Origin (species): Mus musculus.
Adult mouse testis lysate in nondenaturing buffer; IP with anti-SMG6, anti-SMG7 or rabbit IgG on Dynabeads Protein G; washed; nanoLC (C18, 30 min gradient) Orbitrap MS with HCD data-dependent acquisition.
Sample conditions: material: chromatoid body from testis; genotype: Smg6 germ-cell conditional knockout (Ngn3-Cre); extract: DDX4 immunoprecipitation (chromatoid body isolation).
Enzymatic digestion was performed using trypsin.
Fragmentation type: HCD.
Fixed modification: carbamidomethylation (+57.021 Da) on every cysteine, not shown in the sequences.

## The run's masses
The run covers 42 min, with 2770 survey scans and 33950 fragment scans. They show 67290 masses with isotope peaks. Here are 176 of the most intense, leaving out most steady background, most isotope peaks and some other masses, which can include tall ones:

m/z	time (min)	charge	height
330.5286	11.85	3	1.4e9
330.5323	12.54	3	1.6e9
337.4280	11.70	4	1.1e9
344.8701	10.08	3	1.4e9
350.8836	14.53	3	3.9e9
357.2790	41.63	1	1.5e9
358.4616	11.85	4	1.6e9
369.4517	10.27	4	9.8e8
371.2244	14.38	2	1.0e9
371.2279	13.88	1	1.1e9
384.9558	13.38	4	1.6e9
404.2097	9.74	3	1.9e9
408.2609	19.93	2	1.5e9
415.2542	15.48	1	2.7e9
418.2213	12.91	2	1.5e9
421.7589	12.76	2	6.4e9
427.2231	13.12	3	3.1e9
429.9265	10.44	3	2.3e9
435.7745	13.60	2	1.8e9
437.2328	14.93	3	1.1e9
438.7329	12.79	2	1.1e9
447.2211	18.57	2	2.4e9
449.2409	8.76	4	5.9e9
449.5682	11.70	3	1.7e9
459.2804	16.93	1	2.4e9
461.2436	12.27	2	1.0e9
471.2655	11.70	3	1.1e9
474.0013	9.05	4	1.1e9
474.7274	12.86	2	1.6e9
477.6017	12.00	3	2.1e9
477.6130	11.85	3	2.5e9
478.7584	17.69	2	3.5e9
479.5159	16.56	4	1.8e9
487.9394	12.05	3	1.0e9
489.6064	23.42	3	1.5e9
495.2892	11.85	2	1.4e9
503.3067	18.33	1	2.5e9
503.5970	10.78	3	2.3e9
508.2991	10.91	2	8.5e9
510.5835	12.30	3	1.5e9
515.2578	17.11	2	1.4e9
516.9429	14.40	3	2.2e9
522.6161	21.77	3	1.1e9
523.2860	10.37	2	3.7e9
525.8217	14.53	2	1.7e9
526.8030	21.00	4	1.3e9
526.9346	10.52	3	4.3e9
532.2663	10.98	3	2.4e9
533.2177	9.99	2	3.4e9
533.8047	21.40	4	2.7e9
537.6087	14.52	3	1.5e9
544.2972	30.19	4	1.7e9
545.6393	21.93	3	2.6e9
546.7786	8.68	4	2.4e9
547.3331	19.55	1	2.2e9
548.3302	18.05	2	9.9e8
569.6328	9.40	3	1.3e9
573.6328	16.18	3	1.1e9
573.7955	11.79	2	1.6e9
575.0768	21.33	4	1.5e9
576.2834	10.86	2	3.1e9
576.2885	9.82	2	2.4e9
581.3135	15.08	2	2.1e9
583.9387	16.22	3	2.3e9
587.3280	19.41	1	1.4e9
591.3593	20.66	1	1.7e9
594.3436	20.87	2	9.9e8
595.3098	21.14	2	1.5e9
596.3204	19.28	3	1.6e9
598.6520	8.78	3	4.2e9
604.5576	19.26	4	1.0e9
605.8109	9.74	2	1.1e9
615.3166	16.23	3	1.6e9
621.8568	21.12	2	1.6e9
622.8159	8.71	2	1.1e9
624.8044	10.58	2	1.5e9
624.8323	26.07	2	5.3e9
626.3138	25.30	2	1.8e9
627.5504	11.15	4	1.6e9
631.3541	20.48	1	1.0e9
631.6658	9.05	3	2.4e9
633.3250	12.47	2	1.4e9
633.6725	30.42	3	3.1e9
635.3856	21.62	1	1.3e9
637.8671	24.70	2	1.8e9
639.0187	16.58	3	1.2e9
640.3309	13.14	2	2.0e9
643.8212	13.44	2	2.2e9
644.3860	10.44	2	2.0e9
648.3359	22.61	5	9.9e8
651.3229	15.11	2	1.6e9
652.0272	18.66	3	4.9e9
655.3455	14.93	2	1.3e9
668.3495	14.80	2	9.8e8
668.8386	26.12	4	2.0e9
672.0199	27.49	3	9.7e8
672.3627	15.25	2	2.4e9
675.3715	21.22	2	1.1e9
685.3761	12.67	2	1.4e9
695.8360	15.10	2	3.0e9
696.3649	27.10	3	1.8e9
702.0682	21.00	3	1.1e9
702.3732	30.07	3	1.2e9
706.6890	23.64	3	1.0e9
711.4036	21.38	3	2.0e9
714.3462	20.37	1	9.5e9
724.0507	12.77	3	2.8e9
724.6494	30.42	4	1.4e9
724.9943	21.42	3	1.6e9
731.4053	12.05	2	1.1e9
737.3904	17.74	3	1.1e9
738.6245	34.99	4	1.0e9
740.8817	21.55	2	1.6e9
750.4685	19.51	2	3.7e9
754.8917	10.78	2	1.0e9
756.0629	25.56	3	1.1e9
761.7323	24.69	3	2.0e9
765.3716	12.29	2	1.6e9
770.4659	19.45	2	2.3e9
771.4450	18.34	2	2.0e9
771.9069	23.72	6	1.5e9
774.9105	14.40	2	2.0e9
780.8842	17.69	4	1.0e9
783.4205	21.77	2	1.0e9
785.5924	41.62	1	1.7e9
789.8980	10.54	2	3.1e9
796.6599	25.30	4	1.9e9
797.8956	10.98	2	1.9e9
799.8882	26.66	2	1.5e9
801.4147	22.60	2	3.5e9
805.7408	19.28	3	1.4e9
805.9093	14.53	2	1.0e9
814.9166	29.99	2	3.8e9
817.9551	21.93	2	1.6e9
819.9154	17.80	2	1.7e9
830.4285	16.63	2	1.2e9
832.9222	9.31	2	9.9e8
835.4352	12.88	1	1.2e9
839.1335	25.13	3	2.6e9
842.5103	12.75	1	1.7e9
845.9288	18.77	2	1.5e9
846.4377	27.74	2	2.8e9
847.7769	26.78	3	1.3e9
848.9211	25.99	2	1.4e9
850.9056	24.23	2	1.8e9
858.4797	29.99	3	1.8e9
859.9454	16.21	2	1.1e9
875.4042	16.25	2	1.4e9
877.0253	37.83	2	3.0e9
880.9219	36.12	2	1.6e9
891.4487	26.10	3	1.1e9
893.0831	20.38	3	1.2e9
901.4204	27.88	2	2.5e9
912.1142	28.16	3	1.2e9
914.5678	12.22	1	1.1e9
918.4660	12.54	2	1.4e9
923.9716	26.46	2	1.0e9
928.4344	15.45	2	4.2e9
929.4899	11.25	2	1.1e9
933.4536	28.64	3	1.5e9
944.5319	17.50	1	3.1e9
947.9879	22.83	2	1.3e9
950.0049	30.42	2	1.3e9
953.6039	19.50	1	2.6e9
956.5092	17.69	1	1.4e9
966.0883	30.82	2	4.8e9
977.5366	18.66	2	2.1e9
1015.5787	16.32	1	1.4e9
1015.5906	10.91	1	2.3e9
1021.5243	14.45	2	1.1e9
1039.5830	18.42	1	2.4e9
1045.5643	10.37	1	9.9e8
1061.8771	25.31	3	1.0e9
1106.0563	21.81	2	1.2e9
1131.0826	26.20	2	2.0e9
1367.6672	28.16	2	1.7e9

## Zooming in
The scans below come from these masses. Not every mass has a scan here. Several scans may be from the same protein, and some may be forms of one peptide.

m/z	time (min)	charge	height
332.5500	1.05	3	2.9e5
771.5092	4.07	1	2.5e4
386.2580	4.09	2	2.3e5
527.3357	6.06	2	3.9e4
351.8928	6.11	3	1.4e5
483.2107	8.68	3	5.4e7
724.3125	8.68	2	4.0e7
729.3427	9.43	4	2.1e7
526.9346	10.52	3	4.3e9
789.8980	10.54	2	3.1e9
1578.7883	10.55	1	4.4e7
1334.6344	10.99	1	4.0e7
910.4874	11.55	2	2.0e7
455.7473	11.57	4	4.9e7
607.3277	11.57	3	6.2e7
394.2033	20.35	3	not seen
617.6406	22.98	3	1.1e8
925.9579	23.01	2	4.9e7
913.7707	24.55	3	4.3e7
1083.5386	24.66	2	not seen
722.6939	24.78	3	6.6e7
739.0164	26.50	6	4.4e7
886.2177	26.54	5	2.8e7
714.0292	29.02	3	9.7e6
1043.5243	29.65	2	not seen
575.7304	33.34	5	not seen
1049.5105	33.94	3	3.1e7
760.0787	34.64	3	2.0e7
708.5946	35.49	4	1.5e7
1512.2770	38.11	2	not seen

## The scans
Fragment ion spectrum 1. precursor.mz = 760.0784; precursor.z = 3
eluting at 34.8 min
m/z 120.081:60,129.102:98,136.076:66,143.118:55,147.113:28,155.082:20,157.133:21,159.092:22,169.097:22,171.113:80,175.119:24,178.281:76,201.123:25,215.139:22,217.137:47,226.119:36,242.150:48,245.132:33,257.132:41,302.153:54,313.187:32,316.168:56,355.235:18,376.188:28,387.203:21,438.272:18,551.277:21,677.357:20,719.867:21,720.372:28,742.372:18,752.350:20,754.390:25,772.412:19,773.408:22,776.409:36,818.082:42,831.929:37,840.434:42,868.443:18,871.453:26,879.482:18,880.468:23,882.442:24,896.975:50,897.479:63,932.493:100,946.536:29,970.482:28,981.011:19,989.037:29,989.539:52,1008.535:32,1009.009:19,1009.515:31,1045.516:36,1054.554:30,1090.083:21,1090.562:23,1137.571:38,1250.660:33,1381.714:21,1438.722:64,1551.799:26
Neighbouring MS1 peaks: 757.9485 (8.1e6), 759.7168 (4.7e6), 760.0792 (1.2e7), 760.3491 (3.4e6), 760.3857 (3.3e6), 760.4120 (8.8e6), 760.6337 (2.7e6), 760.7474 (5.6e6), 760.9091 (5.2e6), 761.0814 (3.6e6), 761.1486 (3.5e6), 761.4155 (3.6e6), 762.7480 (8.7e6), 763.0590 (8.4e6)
Putative IDs:
1) VAMLAIQLGMLEEAEQLYKK - confident
Assignments: [(147.113, "y1 +K"), (438.272, "y3 +YK"), (879.482, "y7"), (1008.535, "y8 +E"), (1137.571, "y9 +E"), (1250.660, "y10 +L"), (1381.714, "y11 +M"), (1438.722, "y12 +G"), (719.867, "y12^2"), (1551.799, "y13 +L"), (776.409, "y13^2"), (840.434, "y14^2 +Q"), (896.975, "y15^2 +I"), (932.493, "y16^2 +A"), (989.037, "y17^2 +L"), (1054.554, "y18^2 +M"), (1090.083, "y19^2 +A"), (171.113, "b2 +VA"), (302.153, "b3 +M"), (129.102, "y1-H2O"), (831.929, "y14-NH3^2"), (143.118, "a2"), (754.390, "prec-NH3^3"), (217.137, "ML-CO internal"), (242.150, "IQ internal"), (245.132, "ML internal"), (313.187, "AIQ internal"), (316.168, "AML internal"), (355.235, "IQL internal"), (387.203, "AMLA internal"), (136.076, "Imm-Y"), (720.372, "y12^2 isotope"), (897.479, "y15^2 isotope"), (989.539, "y17^2 isotope")]

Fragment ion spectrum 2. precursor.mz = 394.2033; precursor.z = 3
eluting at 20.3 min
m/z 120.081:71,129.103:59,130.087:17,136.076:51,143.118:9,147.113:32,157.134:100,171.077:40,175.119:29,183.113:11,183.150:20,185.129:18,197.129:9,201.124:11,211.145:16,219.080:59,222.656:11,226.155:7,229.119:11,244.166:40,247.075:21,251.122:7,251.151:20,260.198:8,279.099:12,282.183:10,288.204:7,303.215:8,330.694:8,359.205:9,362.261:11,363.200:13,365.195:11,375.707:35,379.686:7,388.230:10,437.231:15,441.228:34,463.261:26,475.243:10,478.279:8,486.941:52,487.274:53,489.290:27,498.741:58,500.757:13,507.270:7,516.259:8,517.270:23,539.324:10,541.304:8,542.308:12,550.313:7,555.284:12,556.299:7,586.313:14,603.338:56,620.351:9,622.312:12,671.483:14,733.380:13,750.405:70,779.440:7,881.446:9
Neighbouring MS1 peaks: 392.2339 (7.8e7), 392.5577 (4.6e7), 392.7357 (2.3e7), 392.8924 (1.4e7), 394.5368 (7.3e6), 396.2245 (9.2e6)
Putative IDs:
1) ALDMFNWRK - confident
Assignments: [(147.113, "y1 +K"), (303.215, "y2 +R"), (489.290, "y3 +W"), (603.338, "y4 +N"), (750.405, "y5 +F"), (375.707, "y5^2"), (881.446, "y6 +M"), (441.228, "y6^2"), (498.741, "y7^2 +D"), (555.284, "y8^2 +L"), (185.129, "b2 +AL"), (129.103, "y1-H2O"), (130.087, "y1-NH3"), (586.313, "y4-NH3"), (733.380, "y5-NH3"), (157.134, "a2"), (201.124, "LD-CO internal"), (219.080, "DM-CO internal"), (229.119, "LD internal"), (247.075, "DM internal"), (120.081, "Imm-F")]

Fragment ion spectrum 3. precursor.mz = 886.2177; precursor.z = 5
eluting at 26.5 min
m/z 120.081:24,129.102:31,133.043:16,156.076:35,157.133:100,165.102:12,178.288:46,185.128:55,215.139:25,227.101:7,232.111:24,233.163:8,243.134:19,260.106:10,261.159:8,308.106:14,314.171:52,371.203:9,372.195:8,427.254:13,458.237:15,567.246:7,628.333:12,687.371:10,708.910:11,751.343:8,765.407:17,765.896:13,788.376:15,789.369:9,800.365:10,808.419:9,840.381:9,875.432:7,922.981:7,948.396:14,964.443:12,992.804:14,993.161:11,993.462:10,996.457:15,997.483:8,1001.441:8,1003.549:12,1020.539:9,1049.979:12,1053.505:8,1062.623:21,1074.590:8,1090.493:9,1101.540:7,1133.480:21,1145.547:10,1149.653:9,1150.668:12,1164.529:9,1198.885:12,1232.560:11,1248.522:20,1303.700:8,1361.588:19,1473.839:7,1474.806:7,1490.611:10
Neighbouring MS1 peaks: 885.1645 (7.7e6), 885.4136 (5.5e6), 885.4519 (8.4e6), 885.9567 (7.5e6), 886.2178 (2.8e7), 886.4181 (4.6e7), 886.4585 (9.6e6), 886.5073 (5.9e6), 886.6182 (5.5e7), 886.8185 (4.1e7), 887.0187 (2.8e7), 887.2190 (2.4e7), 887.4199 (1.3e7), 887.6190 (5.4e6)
Putative IDs:
1) AIELFCVCTNEDPKDRPSAAHIVEALELDGQCCGLSSKH - fairly confident
Assignments: [(156.076, "y1 +H"), (371.203, "y3 +SK"), (458.237, "y4 +S"), (628.333, "y6 +GL"), (788.376, "y7 +C"), (948.396, "y8 +C"), (1133.480, "y10 +GQ"), (567.246, "y10^2"), (1248.522, "y11 +D"), (1361.588, "y12 +L"), (1490.611, "y13 +E"), (1145.547, "y31^3"), (1198.885, "y32^3 +C"), (185.128, "b2 +AI"), (314.171, "b3 +E"), (427.254, "b4 +L"), (993.462, "b8"), (875.432, "b23^3"), (157.133, "a2"), (215.139, "IE-CO internal"), (232.111, "CV-CO internal"), (233.163, "LF-CO internal"), (243.134, "IE internal"), (260.106, "CV internal"), (261.159, "LF internal"), (308.106, "FC internal"), (120.081, "Imm-F"), (133.043, "Imm-C(cam)")]

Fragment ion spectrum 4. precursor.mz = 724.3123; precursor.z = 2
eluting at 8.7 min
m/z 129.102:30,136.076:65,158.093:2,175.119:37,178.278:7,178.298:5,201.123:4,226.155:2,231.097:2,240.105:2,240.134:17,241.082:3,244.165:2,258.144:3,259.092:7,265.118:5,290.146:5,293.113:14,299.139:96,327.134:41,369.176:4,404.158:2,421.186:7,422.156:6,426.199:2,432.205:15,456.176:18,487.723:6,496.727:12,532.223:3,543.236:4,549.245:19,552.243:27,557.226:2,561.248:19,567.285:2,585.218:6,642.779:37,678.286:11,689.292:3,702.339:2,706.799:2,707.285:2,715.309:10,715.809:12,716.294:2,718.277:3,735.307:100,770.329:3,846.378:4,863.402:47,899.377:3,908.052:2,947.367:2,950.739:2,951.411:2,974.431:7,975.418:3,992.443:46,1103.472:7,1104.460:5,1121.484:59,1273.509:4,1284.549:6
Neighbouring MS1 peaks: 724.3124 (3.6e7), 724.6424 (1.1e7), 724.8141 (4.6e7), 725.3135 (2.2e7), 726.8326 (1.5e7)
Putative IDs:
1) YYEEKGEQMDR - confident
Assignments: [(175.119, "y1 +R"), (290.146, "y2 +D"), (421.186, "y3 +M"), (549.245, "y4 +Q"), (678.286, "y5 +E"), (735.307, "y6 +G"), (863.402, "y7 +K"), (432.205, "y7^2"), (992.443, "y8 +E"), (496.727, "y8^2"), (1121.484, "y9 +E"), (561.248, "y9^2"), (1284.549, "y10 +Y"), (642.779, "y10^2"), (327.134, "b2 +YY"), (456.176, "b3 +E"), (585.218, "b4 +E"), (770.329, "b6 +KG"), (899.377, "b7 +E"), (1273.509, "b10 +QMD"), (158.093, "y1-NH3"), (404.158, "y3-NH3"), (532.223, "y4-NH3"), (718.277, "y6-NH3"), (846.378, "y7-NH3"), (974.431, "y8-H2O"), (975.418, "y8-NH3"), (487.723, "y8-H2O^2"), (1103.472, "y9-H2O"), (1104.460, "y9-NH3"), (552.243, "y9-H2O^2"), (299.139, "a2"), (557.226, "a4"), (715.309, "prec-H2O^2"), (231.097, "EE-CO internal"), (240.134, "EK-H2O internal"), (241.082, "EE-H2O internal"), (258.144, "EK internal"), (259.092, "EE internal"), (265.118, "YE-CO internal"), (293.113, "YE internal"), (422.156, "YEE internal"), (136.076, "Imm-Y"), (715.809, "prec-H2O^2 isotope")]

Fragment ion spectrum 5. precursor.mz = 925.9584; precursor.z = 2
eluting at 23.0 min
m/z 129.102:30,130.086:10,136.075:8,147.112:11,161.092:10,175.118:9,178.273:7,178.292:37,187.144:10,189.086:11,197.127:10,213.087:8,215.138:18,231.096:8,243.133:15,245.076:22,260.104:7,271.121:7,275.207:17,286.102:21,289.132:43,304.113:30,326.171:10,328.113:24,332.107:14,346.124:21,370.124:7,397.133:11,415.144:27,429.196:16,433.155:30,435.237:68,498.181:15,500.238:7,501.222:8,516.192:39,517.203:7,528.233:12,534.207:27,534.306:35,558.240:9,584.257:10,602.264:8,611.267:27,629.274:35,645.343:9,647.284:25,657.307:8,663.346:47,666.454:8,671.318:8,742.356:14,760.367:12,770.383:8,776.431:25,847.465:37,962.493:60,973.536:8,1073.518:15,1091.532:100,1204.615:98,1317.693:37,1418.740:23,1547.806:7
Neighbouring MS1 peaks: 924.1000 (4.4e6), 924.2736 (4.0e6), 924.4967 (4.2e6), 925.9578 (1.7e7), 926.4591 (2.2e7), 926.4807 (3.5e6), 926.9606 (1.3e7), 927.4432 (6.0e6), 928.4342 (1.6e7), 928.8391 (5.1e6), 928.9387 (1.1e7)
Putative IDs:
1) TSDETLLEDAIEVCKK - confident
Assignments: [(147.112, "y1 +K"), (275.207, "y2 +K"), (435.237, "y3 +C"), (534.306, "y4 +V"), (663.346, "y5 +E"), (776.431, "y6 +I"), (847.465, "y7 +A"), (962.493, "y8 +D"), (1091.532, "y9 +E"), (1204.615, "y10 +L"), (1317.693, "y11 +L"), (1418.740, "y12 +T"), (1547.806, "y13 +E"), (189.086, "b2 +TS"), (304.113, "b3 +D"), (433.155, "b4 +E"), (534.207, "b5 +T"), (647.284, "b6 +L"), (760.367, "b7 +L"), (129.102, "y1-H2O"), (130.086, "y1-NH3"), (645.343, "y5-H2O"), (1073.518, "y9-H2O"), (286.102, "b3-H2O"), (415.144, "b4-H2O"), (516.192, "b5-H2O"), (629.274, "b6-H2O"), (742.356, "b7-H2O"), (161.092, "a2"), (187.144, "TL-CO internal"), (197.127, "TL-H2O internal"), (213.087, "ET-H2O internal"), (215.138, "TL internal"), (231.096, "ET internal"), (243.133, "LE internal"), (245.076, "DE internal"), (260.104, "VC internal"), (289.132, "CK internal"), (328.113, "DET-H2O internal"), (332.107, "SDE internal"), (346.124, "DET internal"), (429.196, "LEDA internal")]

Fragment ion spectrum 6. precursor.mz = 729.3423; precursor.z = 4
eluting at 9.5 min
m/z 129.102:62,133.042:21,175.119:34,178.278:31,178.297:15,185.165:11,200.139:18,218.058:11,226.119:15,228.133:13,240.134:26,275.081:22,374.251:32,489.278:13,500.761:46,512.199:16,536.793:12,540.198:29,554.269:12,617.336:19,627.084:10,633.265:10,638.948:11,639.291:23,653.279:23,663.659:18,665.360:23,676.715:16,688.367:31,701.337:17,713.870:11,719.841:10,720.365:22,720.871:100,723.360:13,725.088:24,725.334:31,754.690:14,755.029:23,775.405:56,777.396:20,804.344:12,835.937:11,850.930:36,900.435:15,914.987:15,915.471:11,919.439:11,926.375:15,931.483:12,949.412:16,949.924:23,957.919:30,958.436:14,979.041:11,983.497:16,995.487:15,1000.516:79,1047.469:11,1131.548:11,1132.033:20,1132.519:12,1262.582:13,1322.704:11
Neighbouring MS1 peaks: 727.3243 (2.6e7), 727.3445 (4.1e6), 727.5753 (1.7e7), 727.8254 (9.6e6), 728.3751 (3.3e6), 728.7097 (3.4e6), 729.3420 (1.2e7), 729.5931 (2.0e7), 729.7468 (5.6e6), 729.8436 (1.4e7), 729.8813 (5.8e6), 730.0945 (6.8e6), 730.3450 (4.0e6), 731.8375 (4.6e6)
Putative IDs:
1) CGGAGHIASDCKFQRPGDPQSAQDKAR - confident
Assignments: [(175.119, "y1 +R"), (374.251, "y3 +KA"), (489.278, "y4 +D"), (617.336, "y5 +Q"), (688.367, "y6 +A"), (775.405, "y7 +S"), (1000.516, "y9 +PQ"), (500.761, "y9^2"), (777.396, "y14^2"), (850.930, "y15^2 +F"), (663.659, "y17^3 +CK"), (1131.548, "y20^2 +ASD"), (754.690, "y20^3"), (218.058, "b2 +CG"), (275.081, "b3 +G"), (540.198, "b6 +AGH"), (653.279, "b7 +I"), (926.375, "b10 +ASD"), (957.919, "b18^2"), (638.948, "b18^3"), (983.497, "y9-NH3"), (949.412, "b18-NH3^2"), (133.042, "a1"), (512.199, "a6"), (725.088, "prec-NH3^4"), (200.139, "KA internal"), (226.119, "PQ internal"), (725.334, "prec-NH3^4 isotope"), (755.029, "y20^3 isotope")]

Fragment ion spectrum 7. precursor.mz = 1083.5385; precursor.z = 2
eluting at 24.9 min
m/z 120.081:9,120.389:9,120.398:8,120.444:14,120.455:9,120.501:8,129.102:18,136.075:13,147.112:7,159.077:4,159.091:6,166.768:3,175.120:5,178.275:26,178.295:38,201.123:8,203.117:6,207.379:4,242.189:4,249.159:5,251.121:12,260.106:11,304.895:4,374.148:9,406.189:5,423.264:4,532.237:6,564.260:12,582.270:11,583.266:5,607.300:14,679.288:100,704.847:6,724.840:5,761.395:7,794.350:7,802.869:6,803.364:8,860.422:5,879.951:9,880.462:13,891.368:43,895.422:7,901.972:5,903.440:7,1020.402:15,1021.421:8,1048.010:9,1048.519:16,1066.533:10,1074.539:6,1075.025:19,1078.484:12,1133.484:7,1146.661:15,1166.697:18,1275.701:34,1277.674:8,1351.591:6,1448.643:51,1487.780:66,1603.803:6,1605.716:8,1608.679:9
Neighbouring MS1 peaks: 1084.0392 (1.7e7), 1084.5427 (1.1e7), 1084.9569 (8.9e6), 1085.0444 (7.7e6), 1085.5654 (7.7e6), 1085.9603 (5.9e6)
Putative IDs:
1) FMERDPDELRFNAIALSAA - fairly confident
Assignments: [(1146.661, "y11"), (1275.701, "y12 +E"), (1487.780, "y14 +PD"), (879.951, "y16^2 +RD"), (564.260, "b4"), (679.288, "b5 +D"), (891.368, "b7 +PD"), (1020.402, "b8 +E"), (1133.484, "b9 +L"), (903.440, "b15^2"), (802.869, "b13-NH3^2"), (251.121, "a2"), (1074.539, "prec-H2O^2"), (1075.025, "prec-NH3^2"), (159.077, "SA internal"), (201.123, "LS internal"), (120.081, "Imm-F"), (803.364, "b13-NH3^2 isotope")]

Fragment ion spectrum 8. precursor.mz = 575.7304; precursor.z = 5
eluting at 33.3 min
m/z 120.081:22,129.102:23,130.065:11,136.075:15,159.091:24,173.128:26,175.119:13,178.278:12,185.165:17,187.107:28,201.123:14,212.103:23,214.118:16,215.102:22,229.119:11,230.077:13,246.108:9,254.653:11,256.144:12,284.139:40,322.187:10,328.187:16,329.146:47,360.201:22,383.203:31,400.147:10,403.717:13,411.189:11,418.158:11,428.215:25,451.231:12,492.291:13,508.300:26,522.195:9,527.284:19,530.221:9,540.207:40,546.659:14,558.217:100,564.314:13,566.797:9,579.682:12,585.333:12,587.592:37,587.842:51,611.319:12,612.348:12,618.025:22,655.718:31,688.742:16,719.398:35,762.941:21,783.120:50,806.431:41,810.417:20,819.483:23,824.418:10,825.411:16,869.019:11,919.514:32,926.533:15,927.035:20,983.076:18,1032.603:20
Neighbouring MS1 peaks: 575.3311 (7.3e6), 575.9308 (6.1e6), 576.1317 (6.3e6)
Putative IDs:
1) VNDVVPWVLDVILNKHIISPNPHVR at M+1 - confident
Assignments: [(175.119, "y1 +R"), (508.300, "y4 +PHV"), (254.653, "y4^2"), (719.398, "y6 +PN"), (360.201, "y6^2"), (806.431, "y7 +S"), (403.717, "y7^2"), (919.514, "y8 +I"), (1032.603, "y9 +I"), (585.333, "y10^2 +H"), (762.941, "y13^2 +LNK"), (819.483, "y14^2 +I"), (546.659, "y14^3"), (869.019, "y15^2 +V"), (579.682, "y15^3"), (926.533, "y16^2 +D"), (618.025, "y16^3"), (983.076, "y17^2 +L"), (655.718, "y17^3"), (688.742, "y18^3 +V"), (783.120, "y20^3 +PW"), (214.118, "b2 +VN"), (329.146, "b3 +D"), (428.215, "b4 +V"), (527.284, "b5 +V"), (810.417, "b7 +PW"), (411.189, "b4-NH3"), (173.128, "IS-CO internal"), (187.107, "DV-CO internal"), (201.123, "IS internal"), (212.103, "PN internal"), (215.102, "DV internal"), (229.119, "LD internal"), (230.077, "ND internal"), (256.144, "PW-CO internal"), (284.139, "PW internal"), (328.187, "VLD internal"), (611.319, "PWVLD internal"), (159.091, "Imm-W"), (927.035, "y16^2 isotope")]

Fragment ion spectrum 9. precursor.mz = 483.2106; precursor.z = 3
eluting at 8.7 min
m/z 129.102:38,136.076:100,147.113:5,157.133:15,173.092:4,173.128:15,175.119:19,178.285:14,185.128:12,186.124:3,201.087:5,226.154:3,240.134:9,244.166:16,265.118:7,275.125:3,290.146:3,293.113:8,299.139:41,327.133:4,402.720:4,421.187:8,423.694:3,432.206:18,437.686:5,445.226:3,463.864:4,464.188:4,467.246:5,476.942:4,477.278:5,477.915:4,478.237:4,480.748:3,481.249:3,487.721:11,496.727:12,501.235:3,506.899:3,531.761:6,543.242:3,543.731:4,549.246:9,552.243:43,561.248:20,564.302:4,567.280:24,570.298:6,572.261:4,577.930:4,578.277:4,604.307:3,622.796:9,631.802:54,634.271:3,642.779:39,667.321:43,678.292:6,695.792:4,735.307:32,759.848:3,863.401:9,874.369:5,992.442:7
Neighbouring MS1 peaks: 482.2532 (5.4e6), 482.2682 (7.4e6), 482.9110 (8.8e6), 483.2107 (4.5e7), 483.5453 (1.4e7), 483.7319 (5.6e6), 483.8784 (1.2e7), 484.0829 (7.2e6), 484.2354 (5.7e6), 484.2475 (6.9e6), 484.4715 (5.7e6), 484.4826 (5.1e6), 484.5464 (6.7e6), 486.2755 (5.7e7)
Same neutral mass as scan 4, in a different charge state and at about the same time. Recurring here: scan 4's y5, y6, y7, y7^2, y8, y8^2, y9^2 and y10^2.
Putative IDs:
1) YYEEKGEQMDR - confident
Assignments: [(175.119, "y1 +R"), (290.146, "y2 +D"), (421.187, "y3 +M"), (549.246, "y4 +Q"), (275.125, "y4^2"), (678.292, "y5 +E"), (735.307, "y6 +G"), (863.401, "y7 +K"), (432.206, "y7^2"), (992.442, "y8 +E"), (496.727, "y8^2"), (561.248, "y9^2 +E"), (642.779, "y10^2 +Y"), (327.133, "b2 +YY"), (423.694, "y7-NH3^2"), (487.721, "y8-H2O^2"), (552.243, "y9-H2O^2"), (634.271, "y10-NH3^2"), (299.139, "a2"), (186.124, "KG internal"), (265.118, "YE-CO internal"), (293.113, "YE internal"), (136.076, "Imm-Y")]

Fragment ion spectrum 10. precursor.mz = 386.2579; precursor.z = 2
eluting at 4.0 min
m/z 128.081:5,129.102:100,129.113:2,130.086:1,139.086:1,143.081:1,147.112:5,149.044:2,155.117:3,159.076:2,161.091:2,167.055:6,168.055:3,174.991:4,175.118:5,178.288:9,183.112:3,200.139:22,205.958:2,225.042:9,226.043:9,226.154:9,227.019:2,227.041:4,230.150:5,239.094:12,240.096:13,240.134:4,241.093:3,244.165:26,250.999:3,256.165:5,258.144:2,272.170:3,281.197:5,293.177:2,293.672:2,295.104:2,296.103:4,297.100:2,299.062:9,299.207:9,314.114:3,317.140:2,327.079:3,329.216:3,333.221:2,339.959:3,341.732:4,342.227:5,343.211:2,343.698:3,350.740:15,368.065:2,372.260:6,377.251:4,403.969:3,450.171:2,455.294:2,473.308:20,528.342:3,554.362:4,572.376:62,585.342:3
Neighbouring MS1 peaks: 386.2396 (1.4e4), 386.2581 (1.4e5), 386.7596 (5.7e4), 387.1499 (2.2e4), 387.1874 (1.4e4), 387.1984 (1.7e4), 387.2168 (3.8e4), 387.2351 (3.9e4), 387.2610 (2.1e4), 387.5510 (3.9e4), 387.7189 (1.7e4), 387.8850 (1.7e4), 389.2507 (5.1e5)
Putative IDs:
1) AKVTKPK - confident
Assignments: [(147.112, "y1 +K"), (244.165, "y2 +P"), (372.260, "y3 +K"), (473.308, "y4 +T"), (572.376, "y5 +V"), (350.740, "y6^2 +K"), (200.139, "b2 +AK"), (299.207, "b3 +V"), (129.102, "y1-H2O"), (130.086, "y1-NH3"), (226.154, "y2-H2O"), (455.294, "y4-H2O"), (554.362, "y5-H2O"), (341.732, "y6-H2O^2"), (342.227, "y6-NH3^2"), (183.112, "b2-NH3"), (281.197, "b3-H2O"), (256.165, "b5-NH3^2"), (377.251, "prec-H2O^2"), (230.150, "TK internal"), (329.216, "KVT internal")]

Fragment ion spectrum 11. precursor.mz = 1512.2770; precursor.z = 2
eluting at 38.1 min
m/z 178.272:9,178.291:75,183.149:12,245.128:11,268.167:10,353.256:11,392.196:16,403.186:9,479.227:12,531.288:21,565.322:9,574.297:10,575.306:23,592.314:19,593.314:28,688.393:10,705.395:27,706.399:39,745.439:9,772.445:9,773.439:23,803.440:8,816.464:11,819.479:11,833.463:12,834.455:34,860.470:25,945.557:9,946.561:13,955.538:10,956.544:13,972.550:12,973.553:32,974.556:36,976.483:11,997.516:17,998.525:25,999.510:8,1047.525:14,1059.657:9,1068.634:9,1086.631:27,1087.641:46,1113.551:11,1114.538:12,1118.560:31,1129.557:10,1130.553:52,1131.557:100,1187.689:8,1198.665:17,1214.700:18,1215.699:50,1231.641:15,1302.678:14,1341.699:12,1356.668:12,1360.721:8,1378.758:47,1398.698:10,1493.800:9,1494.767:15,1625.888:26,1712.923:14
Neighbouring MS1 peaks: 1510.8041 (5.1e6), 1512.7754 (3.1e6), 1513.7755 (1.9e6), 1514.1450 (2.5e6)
Putative IDs:
1) SATETIGSFLDSTSPLLAIAACTALGEIGR at M+1 - fairly confident
Assignments: [(531.288, "y5"), (816.464, "y8 +TAL"), (976.483, "y9 +C"), (1047.525, "y10 +A"), (1118.560, "y11 +A"), (1231.641, "y12 +I"), (1302.678, "y13 +A"), (1625.888, "y16 +PLL"), (1712.923, "y17 +S"), (999.510, "y20-H2O^2")]

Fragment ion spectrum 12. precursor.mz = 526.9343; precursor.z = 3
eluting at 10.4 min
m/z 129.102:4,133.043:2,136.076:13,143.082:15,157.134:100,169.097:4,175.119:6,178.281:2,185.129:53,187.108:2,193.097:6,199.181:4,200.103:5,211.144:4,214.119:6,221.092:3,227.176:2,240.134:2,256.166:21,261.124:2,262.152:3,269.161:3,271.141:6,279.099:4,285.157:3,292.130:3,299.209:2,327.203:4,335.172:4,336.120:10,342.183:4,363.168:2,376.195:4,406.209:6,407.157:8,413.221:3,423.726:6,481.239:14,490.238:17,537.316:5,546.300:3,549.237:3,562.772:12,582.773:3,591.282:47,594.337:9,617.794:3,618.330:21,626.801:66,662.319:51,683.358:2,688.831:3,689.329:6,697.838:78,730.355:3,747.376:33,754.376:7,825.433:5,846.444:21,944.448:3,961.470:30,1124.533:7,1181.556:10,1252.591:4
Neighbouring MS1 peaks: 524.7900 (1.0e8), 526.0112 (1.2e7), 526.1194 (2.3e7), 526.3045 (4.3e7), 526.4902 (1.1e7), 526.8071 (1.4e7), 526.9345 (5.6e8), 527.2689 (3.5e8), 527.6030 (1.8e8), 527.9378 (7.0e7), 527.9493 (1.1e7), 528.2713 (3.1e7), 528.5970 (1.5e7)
Putative IDs:
1) ALAAAGYDVEKNNSR - confident
Assignments: [(175.119, "y1 +R"), (262.152, "y2 +S"), (376.195, "y3 +N"), (490.238, "y4 +N"), (747.376, "y6 +EK"), (846.444, "y7 +V"), (423.726, "y7^2"), (481.239, "y8^2 +D"), (1124.533, "y9 +Y"), (562.772, "y9^2"), (1181.556, "y10 +G"), (591.282, "y10^2"), (1252.591, "y11 +A"), (626.801, "y11^2"), (662.319, "y12^2 +A"), (697.838, "y13^2 +A"), (754.376, "y14^2 +L"), (185.129, "b2 +AL"), (256.166, "b3 +A"), (327.203, "b4 +A"), (618.330, "b7 +AGY"), (961.470, "b10 +DVE"), (730.355, "y6-NH3"), (944.448, "y8-NH3"), (582.773, "y10-NH3^2"), (617.794, "y11-H2O^2"), (688.831, "y13-H2O^2"), (689.329, "y13-NH3^2"), (157.134, "a2"), (299.209, "a4"), (143.082, "AA internal"), (193.097, "GY-CO internal"), (200.103, "AAG internal"), (214.119, "AAA internal"), (221.092, "GY internal"), (271.141, "AAAG internal"), (279.099, "YD internal"), (292.130, "AGY internal"), (336.120, "GYD internal"), (363.168, "AAGY internal"), (407.157, "AGYD internal"), (136.076, "Imm-Y")]

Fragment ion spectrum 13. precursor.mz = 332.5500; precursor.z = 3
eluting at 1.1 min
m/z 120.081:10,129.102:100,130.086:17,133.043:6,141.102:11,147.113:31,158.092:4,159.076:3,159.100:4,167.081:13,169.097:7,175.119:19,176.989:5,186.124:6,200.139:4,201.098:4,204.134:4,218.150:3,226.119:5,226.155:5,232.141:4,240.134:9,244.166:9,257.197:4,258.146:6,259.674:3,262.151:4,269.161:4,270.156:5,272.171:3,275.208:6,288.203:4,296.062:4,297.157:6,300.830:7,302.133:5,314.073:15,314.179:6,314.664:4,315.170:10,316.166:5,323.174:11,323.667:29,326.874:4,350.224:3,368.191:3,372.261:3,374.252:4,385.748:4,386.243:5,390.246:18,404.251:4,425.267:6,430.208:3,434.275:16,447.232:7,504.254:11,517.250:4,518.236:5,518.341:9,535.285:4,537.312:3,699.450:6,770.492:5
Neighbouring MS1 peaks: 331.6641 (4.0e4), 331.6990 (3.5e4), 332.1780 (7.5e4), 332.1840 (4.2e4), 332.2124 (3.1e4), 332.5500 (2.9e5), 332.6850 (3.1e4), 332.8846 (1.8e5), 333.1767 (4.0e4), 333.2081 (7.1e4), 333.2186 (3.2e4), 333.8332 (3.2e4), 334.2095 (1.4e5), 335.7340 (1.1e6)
Putative IDs:
1) KPAGAAKKPK - leaning
2) PAGAAKKPKK - doubtful
The evidence is split between these peptides.
Assignments, taking the likeliest candidate: [(147.113, "y1 +K"), (244.166, "y2 +P"), (372.261, "y3 +K"), (699.450, "y7"), (770.492, "y8 +A"), (385.748, "y8^2"), (434.275, "y9^2 +P"), (226.155, "b2 +KP"), (425.267, "b9^2"), (129.102, "y1-H2O"), (130.086, "y1-NH3"), (169.097, "b4-NH3^2"), (240.134, "b6-NH3^2"), (326.874, "prec-NH3^3"), (226.119, "PAG internal"), (297.157, "PAGA internal"), (368.191, "PAGAA internal")]

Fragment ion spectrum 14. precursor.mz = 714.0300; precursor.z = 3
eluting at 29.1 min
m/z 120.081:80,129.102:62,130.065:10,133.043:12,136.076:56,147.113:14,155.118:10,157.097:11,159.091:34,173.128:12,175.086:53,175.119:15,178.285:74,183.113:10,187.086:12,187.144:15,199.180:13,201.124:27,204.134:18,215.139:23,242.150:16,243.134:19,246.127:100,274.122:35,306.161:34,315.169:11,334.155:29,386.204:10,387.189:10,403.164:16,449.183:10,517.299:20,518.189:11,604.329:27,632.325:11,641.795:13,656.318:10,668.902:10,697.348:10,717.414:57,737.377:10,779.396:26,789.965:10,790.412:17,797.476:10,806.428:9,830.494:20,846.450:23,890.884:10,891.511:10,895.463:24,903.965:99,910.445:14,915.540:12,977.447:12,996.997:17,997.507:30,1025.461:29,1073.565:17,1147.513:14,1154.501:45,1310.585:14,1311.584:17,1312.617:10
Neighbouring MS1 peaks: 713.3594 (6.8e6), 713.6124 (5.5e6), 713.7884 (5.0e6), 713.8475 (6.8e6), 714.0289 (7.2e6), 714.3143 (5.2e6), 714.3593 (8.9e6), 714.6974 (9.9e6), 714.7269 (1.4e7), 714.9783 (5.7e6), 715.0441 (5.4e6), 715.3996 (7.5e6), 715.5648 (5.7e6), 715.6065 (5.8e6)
Putative IDs:
1) FWDLERGENYILSLQEK - confident
Assignments: [(147.113, "y1 +K"), (517.299, "y4 +LQE"), (604.329, "y5 +S"), (717.414, "y6 +L"), (830.494, "y7 +I"), (846.450, "y14^2"), (903.965, "y15^2 +D"), (996.997, "y16^2 +W"), (334.155, "b2 +FW"), (449.183, "b3 +D"), (1147.513, "b9"), (1310.585, "b10 +Y"), (129.102, "y1-H2O"), (386.204, "y3-H2O"), (387.189, "y3-NH3"), (306.161, "a2"), (120.081, "Imm-F"), (136.076, "Imm-Y"), (159.091, "Imm-W"), (997.507, "y16^2 isotope"), (1311.584, "b10 isotope")]
Further peaks fit a co-eluting peptide: CLEDMFDALEGK [z=2] - y2 204.134, b2 274.122, b3 403.164, b4 518.189, y6 632.325, y7 779.396, y9 1025.461, y10 1154.501

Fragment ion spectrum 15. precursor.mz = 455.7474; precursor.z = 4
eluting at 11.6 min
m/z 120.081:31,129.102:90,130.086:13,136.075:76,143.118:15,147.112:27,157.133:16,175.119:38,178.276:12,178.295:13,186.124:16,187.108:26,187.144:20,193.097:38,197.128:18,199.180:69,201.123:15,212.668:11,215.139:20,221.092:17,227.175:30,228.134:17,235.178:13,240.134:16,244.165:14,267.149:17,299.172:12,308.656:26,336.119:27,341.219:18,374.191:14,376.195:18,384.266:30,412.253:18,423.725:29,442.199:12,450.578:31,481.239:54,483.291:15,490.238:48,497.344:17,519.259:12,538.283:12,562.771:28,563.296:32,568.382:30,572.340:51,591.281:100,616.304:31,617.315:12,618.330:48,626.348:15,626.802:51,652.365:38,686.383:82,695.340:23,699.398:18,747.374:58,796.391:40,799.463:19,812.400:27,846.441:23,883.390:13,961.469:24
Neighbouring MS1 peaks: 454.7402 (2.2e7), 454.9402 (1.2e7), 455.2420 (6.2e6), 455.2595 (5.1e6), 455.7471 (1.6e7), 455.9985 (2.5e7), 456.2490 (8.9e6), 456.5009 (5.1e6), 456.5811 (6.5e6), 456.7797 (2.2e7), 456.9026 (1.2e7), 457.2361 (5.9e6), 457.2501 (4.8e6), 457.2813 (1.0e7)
Relative to scan 12, this peptide measures about 241.18 Da heavier. Shared peaks include scan 12's b7 and b10. Moved by the same mass, divided by the ion's charge: that scan's y11^2 to 747.374 (y13^2 here).
Putative IDs:
1) ALAAAGYDVEKNNSRIK - fairly confident
Assignments: [(147.112, "y1 +K"), (747.374, "y13^2"), (618.330, "b7"), (961.469, "b10 +DVE"), (129.102, "y1-H2O"), (130.086, "y1-NH3"), (157.133, "a2"), (136.075, "Imm-Y")]

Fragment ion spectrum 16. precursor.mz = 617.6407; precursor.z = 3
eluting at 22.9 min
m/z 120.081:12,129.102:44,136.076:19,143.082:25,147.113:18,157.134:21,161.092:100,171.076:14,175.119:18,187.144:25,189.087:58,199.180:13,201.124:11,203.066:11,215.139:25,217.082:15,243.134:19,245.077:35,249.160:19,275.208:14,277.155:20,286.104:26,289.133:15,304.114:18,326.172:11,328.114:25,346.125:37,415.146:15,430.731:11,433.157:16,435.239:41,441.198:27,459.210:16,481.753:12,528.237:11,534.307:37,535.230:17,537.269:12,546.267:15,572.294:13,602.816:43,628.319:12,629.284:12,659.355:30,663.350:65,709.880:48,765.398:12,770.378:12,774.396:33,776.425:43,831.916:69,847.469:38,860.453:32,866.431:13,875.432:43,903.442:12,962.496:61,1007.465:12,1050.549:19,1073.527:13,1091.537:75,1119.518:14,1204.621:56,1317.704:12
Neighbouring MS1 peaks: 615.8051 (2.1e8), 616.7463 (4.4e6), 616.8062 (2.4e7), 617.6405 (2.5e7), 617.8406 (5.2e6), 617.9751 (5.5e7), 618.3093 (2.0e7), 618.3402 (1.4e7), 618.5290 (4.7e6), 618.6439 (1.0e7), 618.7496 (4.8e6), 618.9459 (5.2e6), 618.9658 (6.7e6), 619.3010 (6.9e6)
The same neutral mass as scan 5, in a different charge state and at about the same time. Shared peaks include that scan's y4, y5, y6, y7, y8, y9, y10 and y11.
Putative IDs:
1) TSDETLLEDAIEVCKK - confident
Assignments: [(147.113, "y1 +K"), (275.208, "y2 +K"), (435.239, "y3 +C"), (534.307, "y4 +V"), (663.350, "y5 +E"), (776.425, "y6 +I"), (847.469, "y7 +A"), (962.496, "y8 +D"), (481.753, "y8^2"), (1091.537, "y9 +E"), (546.267, "y9^2"), (1204.621, "y10 +L"), (602.816, "y10^2"), (1317.704, "y11 +L"), (659.355, "y11^2"), (709.880, "y12^2 +T"), (774.396, "y13^2 +E"), (831.916, "y14^2 +D"), (875.432, "y15^2 +S"), (189.087, "b2 +TS"), (304.114, "b3 +D"), (433.157, "b4 +E"), (129.102, "y1-H2O"), (1073.527, "y9-H2O"), (537.269, "y9-H2O^2"), (765.398, "y13-H2O^2"), (866.431, "y15-H2O^2"), (171.076, "b2-H2O"), (286.104, "b3-H2O"), (415.146, "b4-H2O"), (629.284, "b6-H2O"), (161.092, "a2"), (187.144, "TL-CO internal"), (203.066, "SD internal"), (215.139, "TL internal"), (217.082, "DE-CO internal"), (243.134, "LE internal"), (245.077, "DE internal"), (289.133, "CK internal"), (328.114, "DET-H2O internal"), (346.125, "DET internal"), (459.210, "DETL internal")]

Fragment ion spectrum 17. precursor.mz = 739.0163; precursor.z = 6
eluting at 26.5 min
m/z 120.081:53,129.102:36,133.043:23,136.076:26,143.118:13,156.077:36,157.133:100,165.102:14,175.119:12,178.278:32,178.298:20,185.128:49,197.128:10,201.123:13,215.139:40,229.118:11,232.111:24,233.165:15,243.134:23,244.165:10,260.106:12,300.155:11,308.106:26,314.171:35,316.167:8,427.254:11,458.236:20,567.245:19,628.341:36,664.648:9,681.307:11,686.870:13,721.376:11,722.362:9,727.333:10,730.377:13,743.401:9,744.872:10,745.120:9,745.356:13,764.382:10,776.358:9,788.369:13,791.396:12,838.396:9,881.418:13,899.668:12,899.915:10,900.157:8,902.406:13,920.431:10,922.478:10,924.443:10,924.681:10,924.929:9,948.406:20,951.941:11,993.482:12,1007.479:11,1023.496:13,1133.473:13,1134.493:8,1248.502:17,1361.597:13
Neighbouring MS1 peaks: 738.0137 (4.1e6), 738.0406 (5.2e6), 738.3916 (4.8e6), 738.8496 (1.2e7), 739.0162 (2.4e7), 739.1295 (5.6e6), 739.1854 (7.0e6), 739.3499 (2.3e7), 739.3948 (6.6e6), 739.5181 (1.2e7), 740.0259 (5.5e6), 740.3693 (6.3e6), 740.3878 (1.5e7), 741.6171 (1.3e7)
Putative IDs:
1) AIELFCVCTNEDPKDRPSAAHIVEALELDGQCCGLSSKH at M+2 - fairly confident
Assignments: [(156.077, "y1 +H"), (458.236, "y4 +SSK"), (628.341, "y6 +GL"), (788.369, "y7 +C"), (948.406, "y8 +C"), (1133.473, "y10 +GQ"), (567.245, "y10^2"), (1248.502, "y11 +D"), (1361.597, "y12 +L"), (681.307, "y12^2"), (902.406, "y16^2"), (951.941, "y17^2 +V"), (185.128, "b2 +AI"), (314.171, "b3 +E"), (427.254, "b4 +L"), (157.133, "a2"), (201.123, "LS internal"), (215.139, "IE-CO internal"), (229.118, "VE internal"), (232.111, "CV-CO internal"), (243.134, "IE internal"), (260.106, "CV internal"), (300.155, "VEA internal"), (308.106, "FC internal"), (120.081, "Imm-F"), (133.043, "Imm-C(cam)")]

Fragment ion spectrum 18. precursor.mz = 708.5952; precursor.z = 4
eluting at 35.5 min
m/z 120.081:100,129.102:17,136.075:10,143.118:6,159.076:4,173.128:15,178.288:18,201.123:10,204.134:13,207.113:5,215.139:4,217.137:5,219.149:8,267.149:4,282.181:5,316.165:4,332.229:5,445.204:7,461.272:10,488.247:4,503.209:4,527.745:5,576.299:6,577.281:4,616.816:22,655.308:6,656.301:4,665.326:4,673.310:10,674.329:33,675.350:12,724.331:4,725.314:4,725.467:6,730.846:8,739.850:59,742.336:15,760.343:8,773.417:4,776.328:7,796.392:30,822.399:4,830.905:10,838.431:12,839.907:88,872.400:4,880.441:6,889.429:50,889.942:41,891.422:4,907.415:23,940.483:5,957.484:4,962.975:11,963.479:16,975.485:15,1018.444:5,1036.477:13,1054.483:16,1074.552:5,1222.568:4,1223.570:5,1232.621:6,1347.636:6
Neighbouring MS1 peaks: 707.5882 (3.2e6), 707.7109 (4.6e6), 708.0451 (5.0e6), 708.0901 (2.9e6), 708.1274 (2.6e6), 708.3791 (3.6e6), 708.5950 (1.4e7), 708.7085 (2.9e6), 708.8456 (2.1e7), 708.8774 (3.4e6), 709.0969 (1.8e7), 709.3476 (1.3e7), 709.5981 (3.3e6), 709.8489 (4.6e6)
Putative IDs:
1) TGSQEGLSFFVSLMDGTVHYVDEKGK - confident
Assignments: [(204.134, "y2 +GK"), (332.229, "y3 +K"), (461.272, "y4 +E"), (576.299, "y5 +D"), (838.431, "y7 +YV"), (975.485, "y8 +H"), (488.247, "y8^2"), (1074.552, "y9 +V"), (1232.621, "y11 +GT"), (616.816, "y11^2"), (674.329, "y12^2 +D"), (739.850, "y13^2 +M"), (796.392, "y14^2 +L"), (839.907, "y15^2 +S"), (962.975, "y17^2 +FV"), (159.076, "b2 +TG"), (503.209, "b5 +SQE"), (673.310, "b7 +GL"), (760.343, "b8 +S"), (907.415, "b9 +F"), (1054.483, "b10 +F"), (129.102, "y1-H2O"), (957.484, "y8-H2O"), (665.326, "y12-H2O^2"), (730.846, "y13-H2O^2"), (830.905, "y15-H2O^2"), (880.441, "y16-H2O^2"), (655.308, "b7-H2O"), (742.336, "b8-H2O"), (1036.477, "b10-H2O"), (1222.568, "b12-H2O"), (173.128, "LS-CO internal"), (201.123, "LS internal"), (120.081, "Imm-F"), (136.075, "Imm-Y"), (963.479, "y17^2 isotope"), (1223.570, "b12-H2O isotope")]

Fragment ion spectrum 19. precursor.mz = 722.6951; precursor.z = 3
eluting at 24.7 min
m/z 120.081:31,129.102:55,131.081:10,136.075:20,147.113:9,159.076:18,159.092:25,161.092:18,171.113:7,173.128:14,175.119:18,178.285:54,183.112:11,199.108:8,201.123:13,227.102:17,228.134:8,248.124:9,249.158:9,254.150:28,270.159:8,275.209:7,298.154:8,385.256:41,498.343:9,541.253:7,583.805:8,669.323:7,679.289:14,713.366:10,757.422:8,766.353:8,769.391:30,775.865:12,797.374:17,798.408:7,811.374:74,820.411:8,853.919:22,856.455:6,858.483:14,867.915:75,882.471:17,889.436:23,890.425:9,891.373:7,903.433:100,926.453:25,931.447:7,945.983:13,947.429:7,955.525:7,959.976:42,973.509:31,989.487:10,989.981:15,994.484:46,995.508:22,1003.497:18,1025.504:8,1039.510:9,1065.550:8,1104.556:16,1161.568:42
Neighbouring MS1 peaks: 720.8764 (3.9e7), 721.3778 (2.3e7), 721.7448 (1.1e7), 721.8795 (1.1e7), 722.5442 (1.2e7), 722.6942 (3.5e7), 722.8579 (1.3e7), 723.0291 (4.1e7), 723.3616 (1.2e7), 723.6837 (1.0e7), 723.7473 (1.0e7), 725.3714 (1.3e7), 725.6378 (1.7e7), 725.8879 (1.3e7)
The same neutral mass as scan 7, at another charge and at about the same time. The peaks in common include that scan's b5, b7 and b15^2.
Putative IDs:
1) FMERDPDELRFNAIALSAA - fairly confident
Assignments: [(161.092, "y2 +AA"), (248.124, "y3 +S"), (679.289, "b5"), (891.373, "b7 +PD"), (811.374, "b13^2"), (867.915, "b14^2 +I"), (903.433, "b15^2 +A"), (959.976, "b16^2 +L"), (1003.497, "b17^2 +S"), (994.484, "b17-H2O^2"), (120.081, "Imm-F")]

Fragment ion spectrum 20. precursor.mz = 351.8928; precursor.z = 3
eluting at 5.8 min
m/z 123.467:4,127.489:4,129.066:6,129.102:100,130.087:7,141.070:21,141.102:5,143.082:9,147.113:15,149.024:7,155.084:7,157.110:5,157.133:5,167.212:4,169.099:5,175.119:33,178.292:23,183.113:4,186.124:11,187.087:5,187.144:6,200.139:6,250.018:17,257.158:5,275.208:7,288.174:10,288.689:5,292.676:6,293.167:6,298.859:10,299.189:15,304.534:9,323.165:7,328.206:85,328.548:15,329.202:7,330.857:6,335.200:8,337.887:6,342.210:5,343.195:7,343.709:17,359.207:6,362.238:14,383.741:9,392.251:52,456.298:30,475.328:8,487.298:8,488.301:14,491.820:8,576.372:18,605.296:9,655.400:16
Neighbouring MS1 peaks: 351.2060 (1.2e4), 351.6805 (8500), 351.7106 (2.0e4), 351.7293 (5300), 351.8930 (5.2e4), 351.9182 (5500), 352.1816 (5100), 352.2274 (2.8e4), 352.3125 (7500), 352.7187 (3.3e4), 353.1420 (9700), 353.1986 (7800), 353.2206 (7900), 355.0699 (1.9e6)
Putative IDs:
1) AAKKPAGVRR - confident
Assignments: [(175.119, "y1 +R"), (655.400, "y6"), (328.206, "y6^2"), (392.251, "y7^2 +K"), (456.298, "y8^2 +K"), (304.534, "y8^3"), (491.820, "y9^2 +A"), (143.082, "b2 +AA"), (200.139, "b4^2 +KK"), (157.110, "y1-H2O"), (383.741, "y7-NH3^2")]

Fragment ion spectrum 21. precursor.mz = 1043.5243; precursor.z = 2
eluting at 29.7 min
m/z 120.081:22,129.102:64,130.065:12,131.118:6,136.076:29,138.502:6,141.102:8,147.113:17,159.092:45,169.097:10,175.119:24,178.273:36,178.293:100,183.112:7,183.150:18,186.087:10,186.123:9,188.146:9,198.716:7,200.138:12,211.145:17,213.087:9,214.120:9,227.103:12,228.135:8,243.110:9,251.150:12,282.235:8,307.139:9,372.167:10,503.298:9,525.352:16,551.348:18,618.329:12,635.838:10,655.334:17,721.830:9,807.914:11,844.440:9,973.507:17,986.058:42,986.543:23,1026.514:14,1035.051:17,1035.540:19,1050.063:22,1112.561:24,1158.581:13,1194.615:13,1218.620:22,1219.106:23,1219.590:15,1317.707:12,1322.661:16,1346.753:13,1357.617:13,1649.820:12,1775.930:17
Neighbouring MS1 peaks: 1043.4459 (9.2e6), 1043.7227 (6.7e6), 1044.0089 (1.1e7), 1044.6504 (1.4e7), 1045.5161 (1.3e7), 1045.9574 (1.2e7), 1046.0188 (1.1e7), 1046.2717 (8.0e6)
Putative IDs: unassigned

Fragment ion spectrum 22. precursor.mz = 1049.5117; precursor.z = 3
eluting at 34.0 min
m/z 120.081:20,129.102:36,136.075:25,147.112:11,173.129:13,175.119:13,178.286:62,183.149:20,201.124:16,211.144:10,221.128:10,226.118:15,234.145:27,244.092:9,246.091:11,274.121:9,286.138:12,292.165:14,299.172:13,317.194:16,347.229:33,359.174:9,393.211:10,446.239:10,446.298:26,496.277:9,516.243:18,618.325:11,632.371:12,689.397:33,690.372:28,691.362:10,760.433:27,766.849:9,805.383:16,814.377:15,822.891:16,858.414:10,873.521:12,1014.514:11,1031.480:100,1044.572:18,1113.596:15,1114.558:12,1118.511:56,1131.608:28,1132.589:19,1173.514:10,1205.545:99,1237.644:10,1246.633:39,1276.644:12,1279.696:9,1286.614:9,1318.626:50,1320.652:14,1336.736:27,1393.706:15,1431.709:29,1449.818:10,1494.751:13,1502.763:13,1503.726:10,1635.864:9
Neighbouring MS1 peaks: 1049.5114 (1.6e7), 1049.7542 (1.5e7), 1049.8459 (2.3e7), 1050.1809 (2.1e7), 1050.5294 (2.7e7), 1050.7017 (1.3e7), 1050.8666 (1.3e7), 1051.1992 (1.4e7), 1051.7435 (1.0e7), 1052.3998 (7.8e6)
Putative IDs:
1) LCKENGLDDQLMNLALLSSPEDMIEAAR - confident
Assignments: [(175.119, "y1 +R"), (317.194, "y3 +AA"), (446.239, "y4 +E"), (805.383, "y7 +DMI"), (1031.480, "y9 +PE"), (516.243, "y9^2"), (1118.511, "y10 +S"), (1205.545, "y11 +S"), (1318.626, "y12 +L"), (1431.709, "y13 +L"), (1502.763, "y14 +A"), (274.121, "b2 +LC"), (1173.514, "b10"), (1286.614, "b11 +L"), (822.891, "b14^2 +MNL"), (858.414, "b15^2 +A"), (814.377, "b14-NH3^2"), (286.138, "GLD internal"), (299.172, "NLA internal"), (359.174, "LMN internal")]
Further peaks fit a co-eluting peptide: YKTPQPIGEVYFTETFDSGNLAGWVLSK [z=3] - y1 147.112, y2 234.145, b2 292.165, y3 347.229, b3 393.211, y4 446.298, b5 618.325, y5 632.371, y6 689.397, y7 760.433, y8 873.521, b10 1113.596, y11 1131.608, y12 1246.633, y13 1393.706, y14 1494.751

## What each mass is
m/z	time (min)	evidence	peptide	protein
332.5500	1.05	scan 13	KPAGAAKKPK (uncertain)	H1-2 (or a close relative), if the peptide is right
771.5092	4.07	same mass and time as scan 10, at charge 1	AKVTKPK	H1-2 (or a close relative)
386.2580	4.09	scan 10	AKVTKPK	H1-2 (or a close relative)
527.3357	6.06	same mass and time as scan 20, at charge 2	AAKKPAGVRR	H1-2
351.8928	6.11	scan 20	AAKKPAGVRR	H1-2
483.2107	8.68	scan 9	YYEEKGEQMDR	Ift140
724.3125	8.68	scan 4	YYEEKGEQMDR	Ift140
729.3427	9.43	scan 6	CGGAGHIASDCKFQRPGDPQSAQDKAR	Sf1
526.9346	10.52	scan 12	ALAAAGYDVEKNNSR	H1-2 (or a close relative)
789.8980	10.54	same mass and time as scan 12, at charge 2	ALAAAGYDVEKNNSR	H1-2 (or a close relative)
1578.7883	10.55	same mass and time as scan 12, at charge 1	ALAAAGYDVEKNNSR	H1-2 (or a close relative)
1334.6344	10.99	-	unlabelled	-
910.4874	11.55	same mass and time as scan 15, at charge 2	ALAAAGYDVEKNNSRIK	H1-2 (or a close relative)
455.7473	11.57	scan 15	ALAAAGYDVEKNNSRIK	H1-2 (or a close relative)
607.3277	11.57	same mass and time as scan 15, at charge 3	ALAAAGYDVEKNNSRIK	H1-2 (or a close relative)
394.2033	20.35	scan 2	ALDMFNWRK	Ift140
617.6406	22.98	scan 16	TSDETLLEDAIEVCKK	Uchl3
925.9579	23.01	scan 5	TSDETLLEDAIEVCKK	Uchl3
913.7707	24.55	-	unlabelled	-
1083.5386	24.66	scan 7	FMERDPDELRFNAIALSAA	Uchl3 (or a close relative)
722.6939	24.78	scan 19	FMERDPDELRFNAIALSAA	Uchl3 (or a close relative)
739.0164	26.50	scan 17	AIELFCVCTNEDPKDRPSAAHIVEALELDGQCCGLSSKH at M+2	Pbk
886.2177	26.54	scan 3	AIELFCVCTNEDPKDRPSAAHIVEALELDGQCCGLSSKH	Pbk
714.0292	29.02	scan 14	FWDLERGENYILSLQEK	Ift140
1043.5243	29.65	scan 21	unlabelled	-
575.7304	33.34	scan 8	VNDVVPWVLDVILNKHIISPNPHVR at M+1	Ecpas
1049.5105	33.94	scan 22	LCKENGLDDQLMNLALLSSPEDMIEAAR	Ift140
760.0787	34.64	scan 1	VAMLAIQLGMLEEAEQLYKK	Ift140
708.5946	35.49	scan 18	TGSQEGLSFFVSLMDGTVHYVDEKGK	Ift140
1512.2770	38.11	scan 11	SATETIGSFLDSTSPLLAIAACTALGEIGR at M+1	Ecpas

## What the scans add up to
- Scans 1, 2, 4, 9, 14, 18 and 22: 6 peptides of Intraflagellar transport protein 140 homolog (Ift140, E9PY46). These scans cover residues 180-188, 197-222, 302-318, 850-869 and 1046-1084 of its 1464 residues.
- Scans 5, 7, 16 and 19: 2 peptides of Ubiquitin carboxyl-terminal hydrolase isozyme L3 (Uchl3, Q9JKB1). These scans cover residues 196-230 of its 230 residues. 1 of the peptides could also come from a close relative.
- Scans 8 and 11: 2 peptides of Proteasome adapter and scaffold protein ECM29 (Ecpas, Q6PDI5). These scans cover residues 788-817 and 930-954 of its 1840 residues.
- Scans 10, 12, 15 and 20: 4 peptides of Histone H1.2 (H1-2, P15864). These scans cover residues 24-33, 65-81 and 177-183 of its 212 residues. 3 of the peptides could also come from a close relative. Scan 13 may belong here too.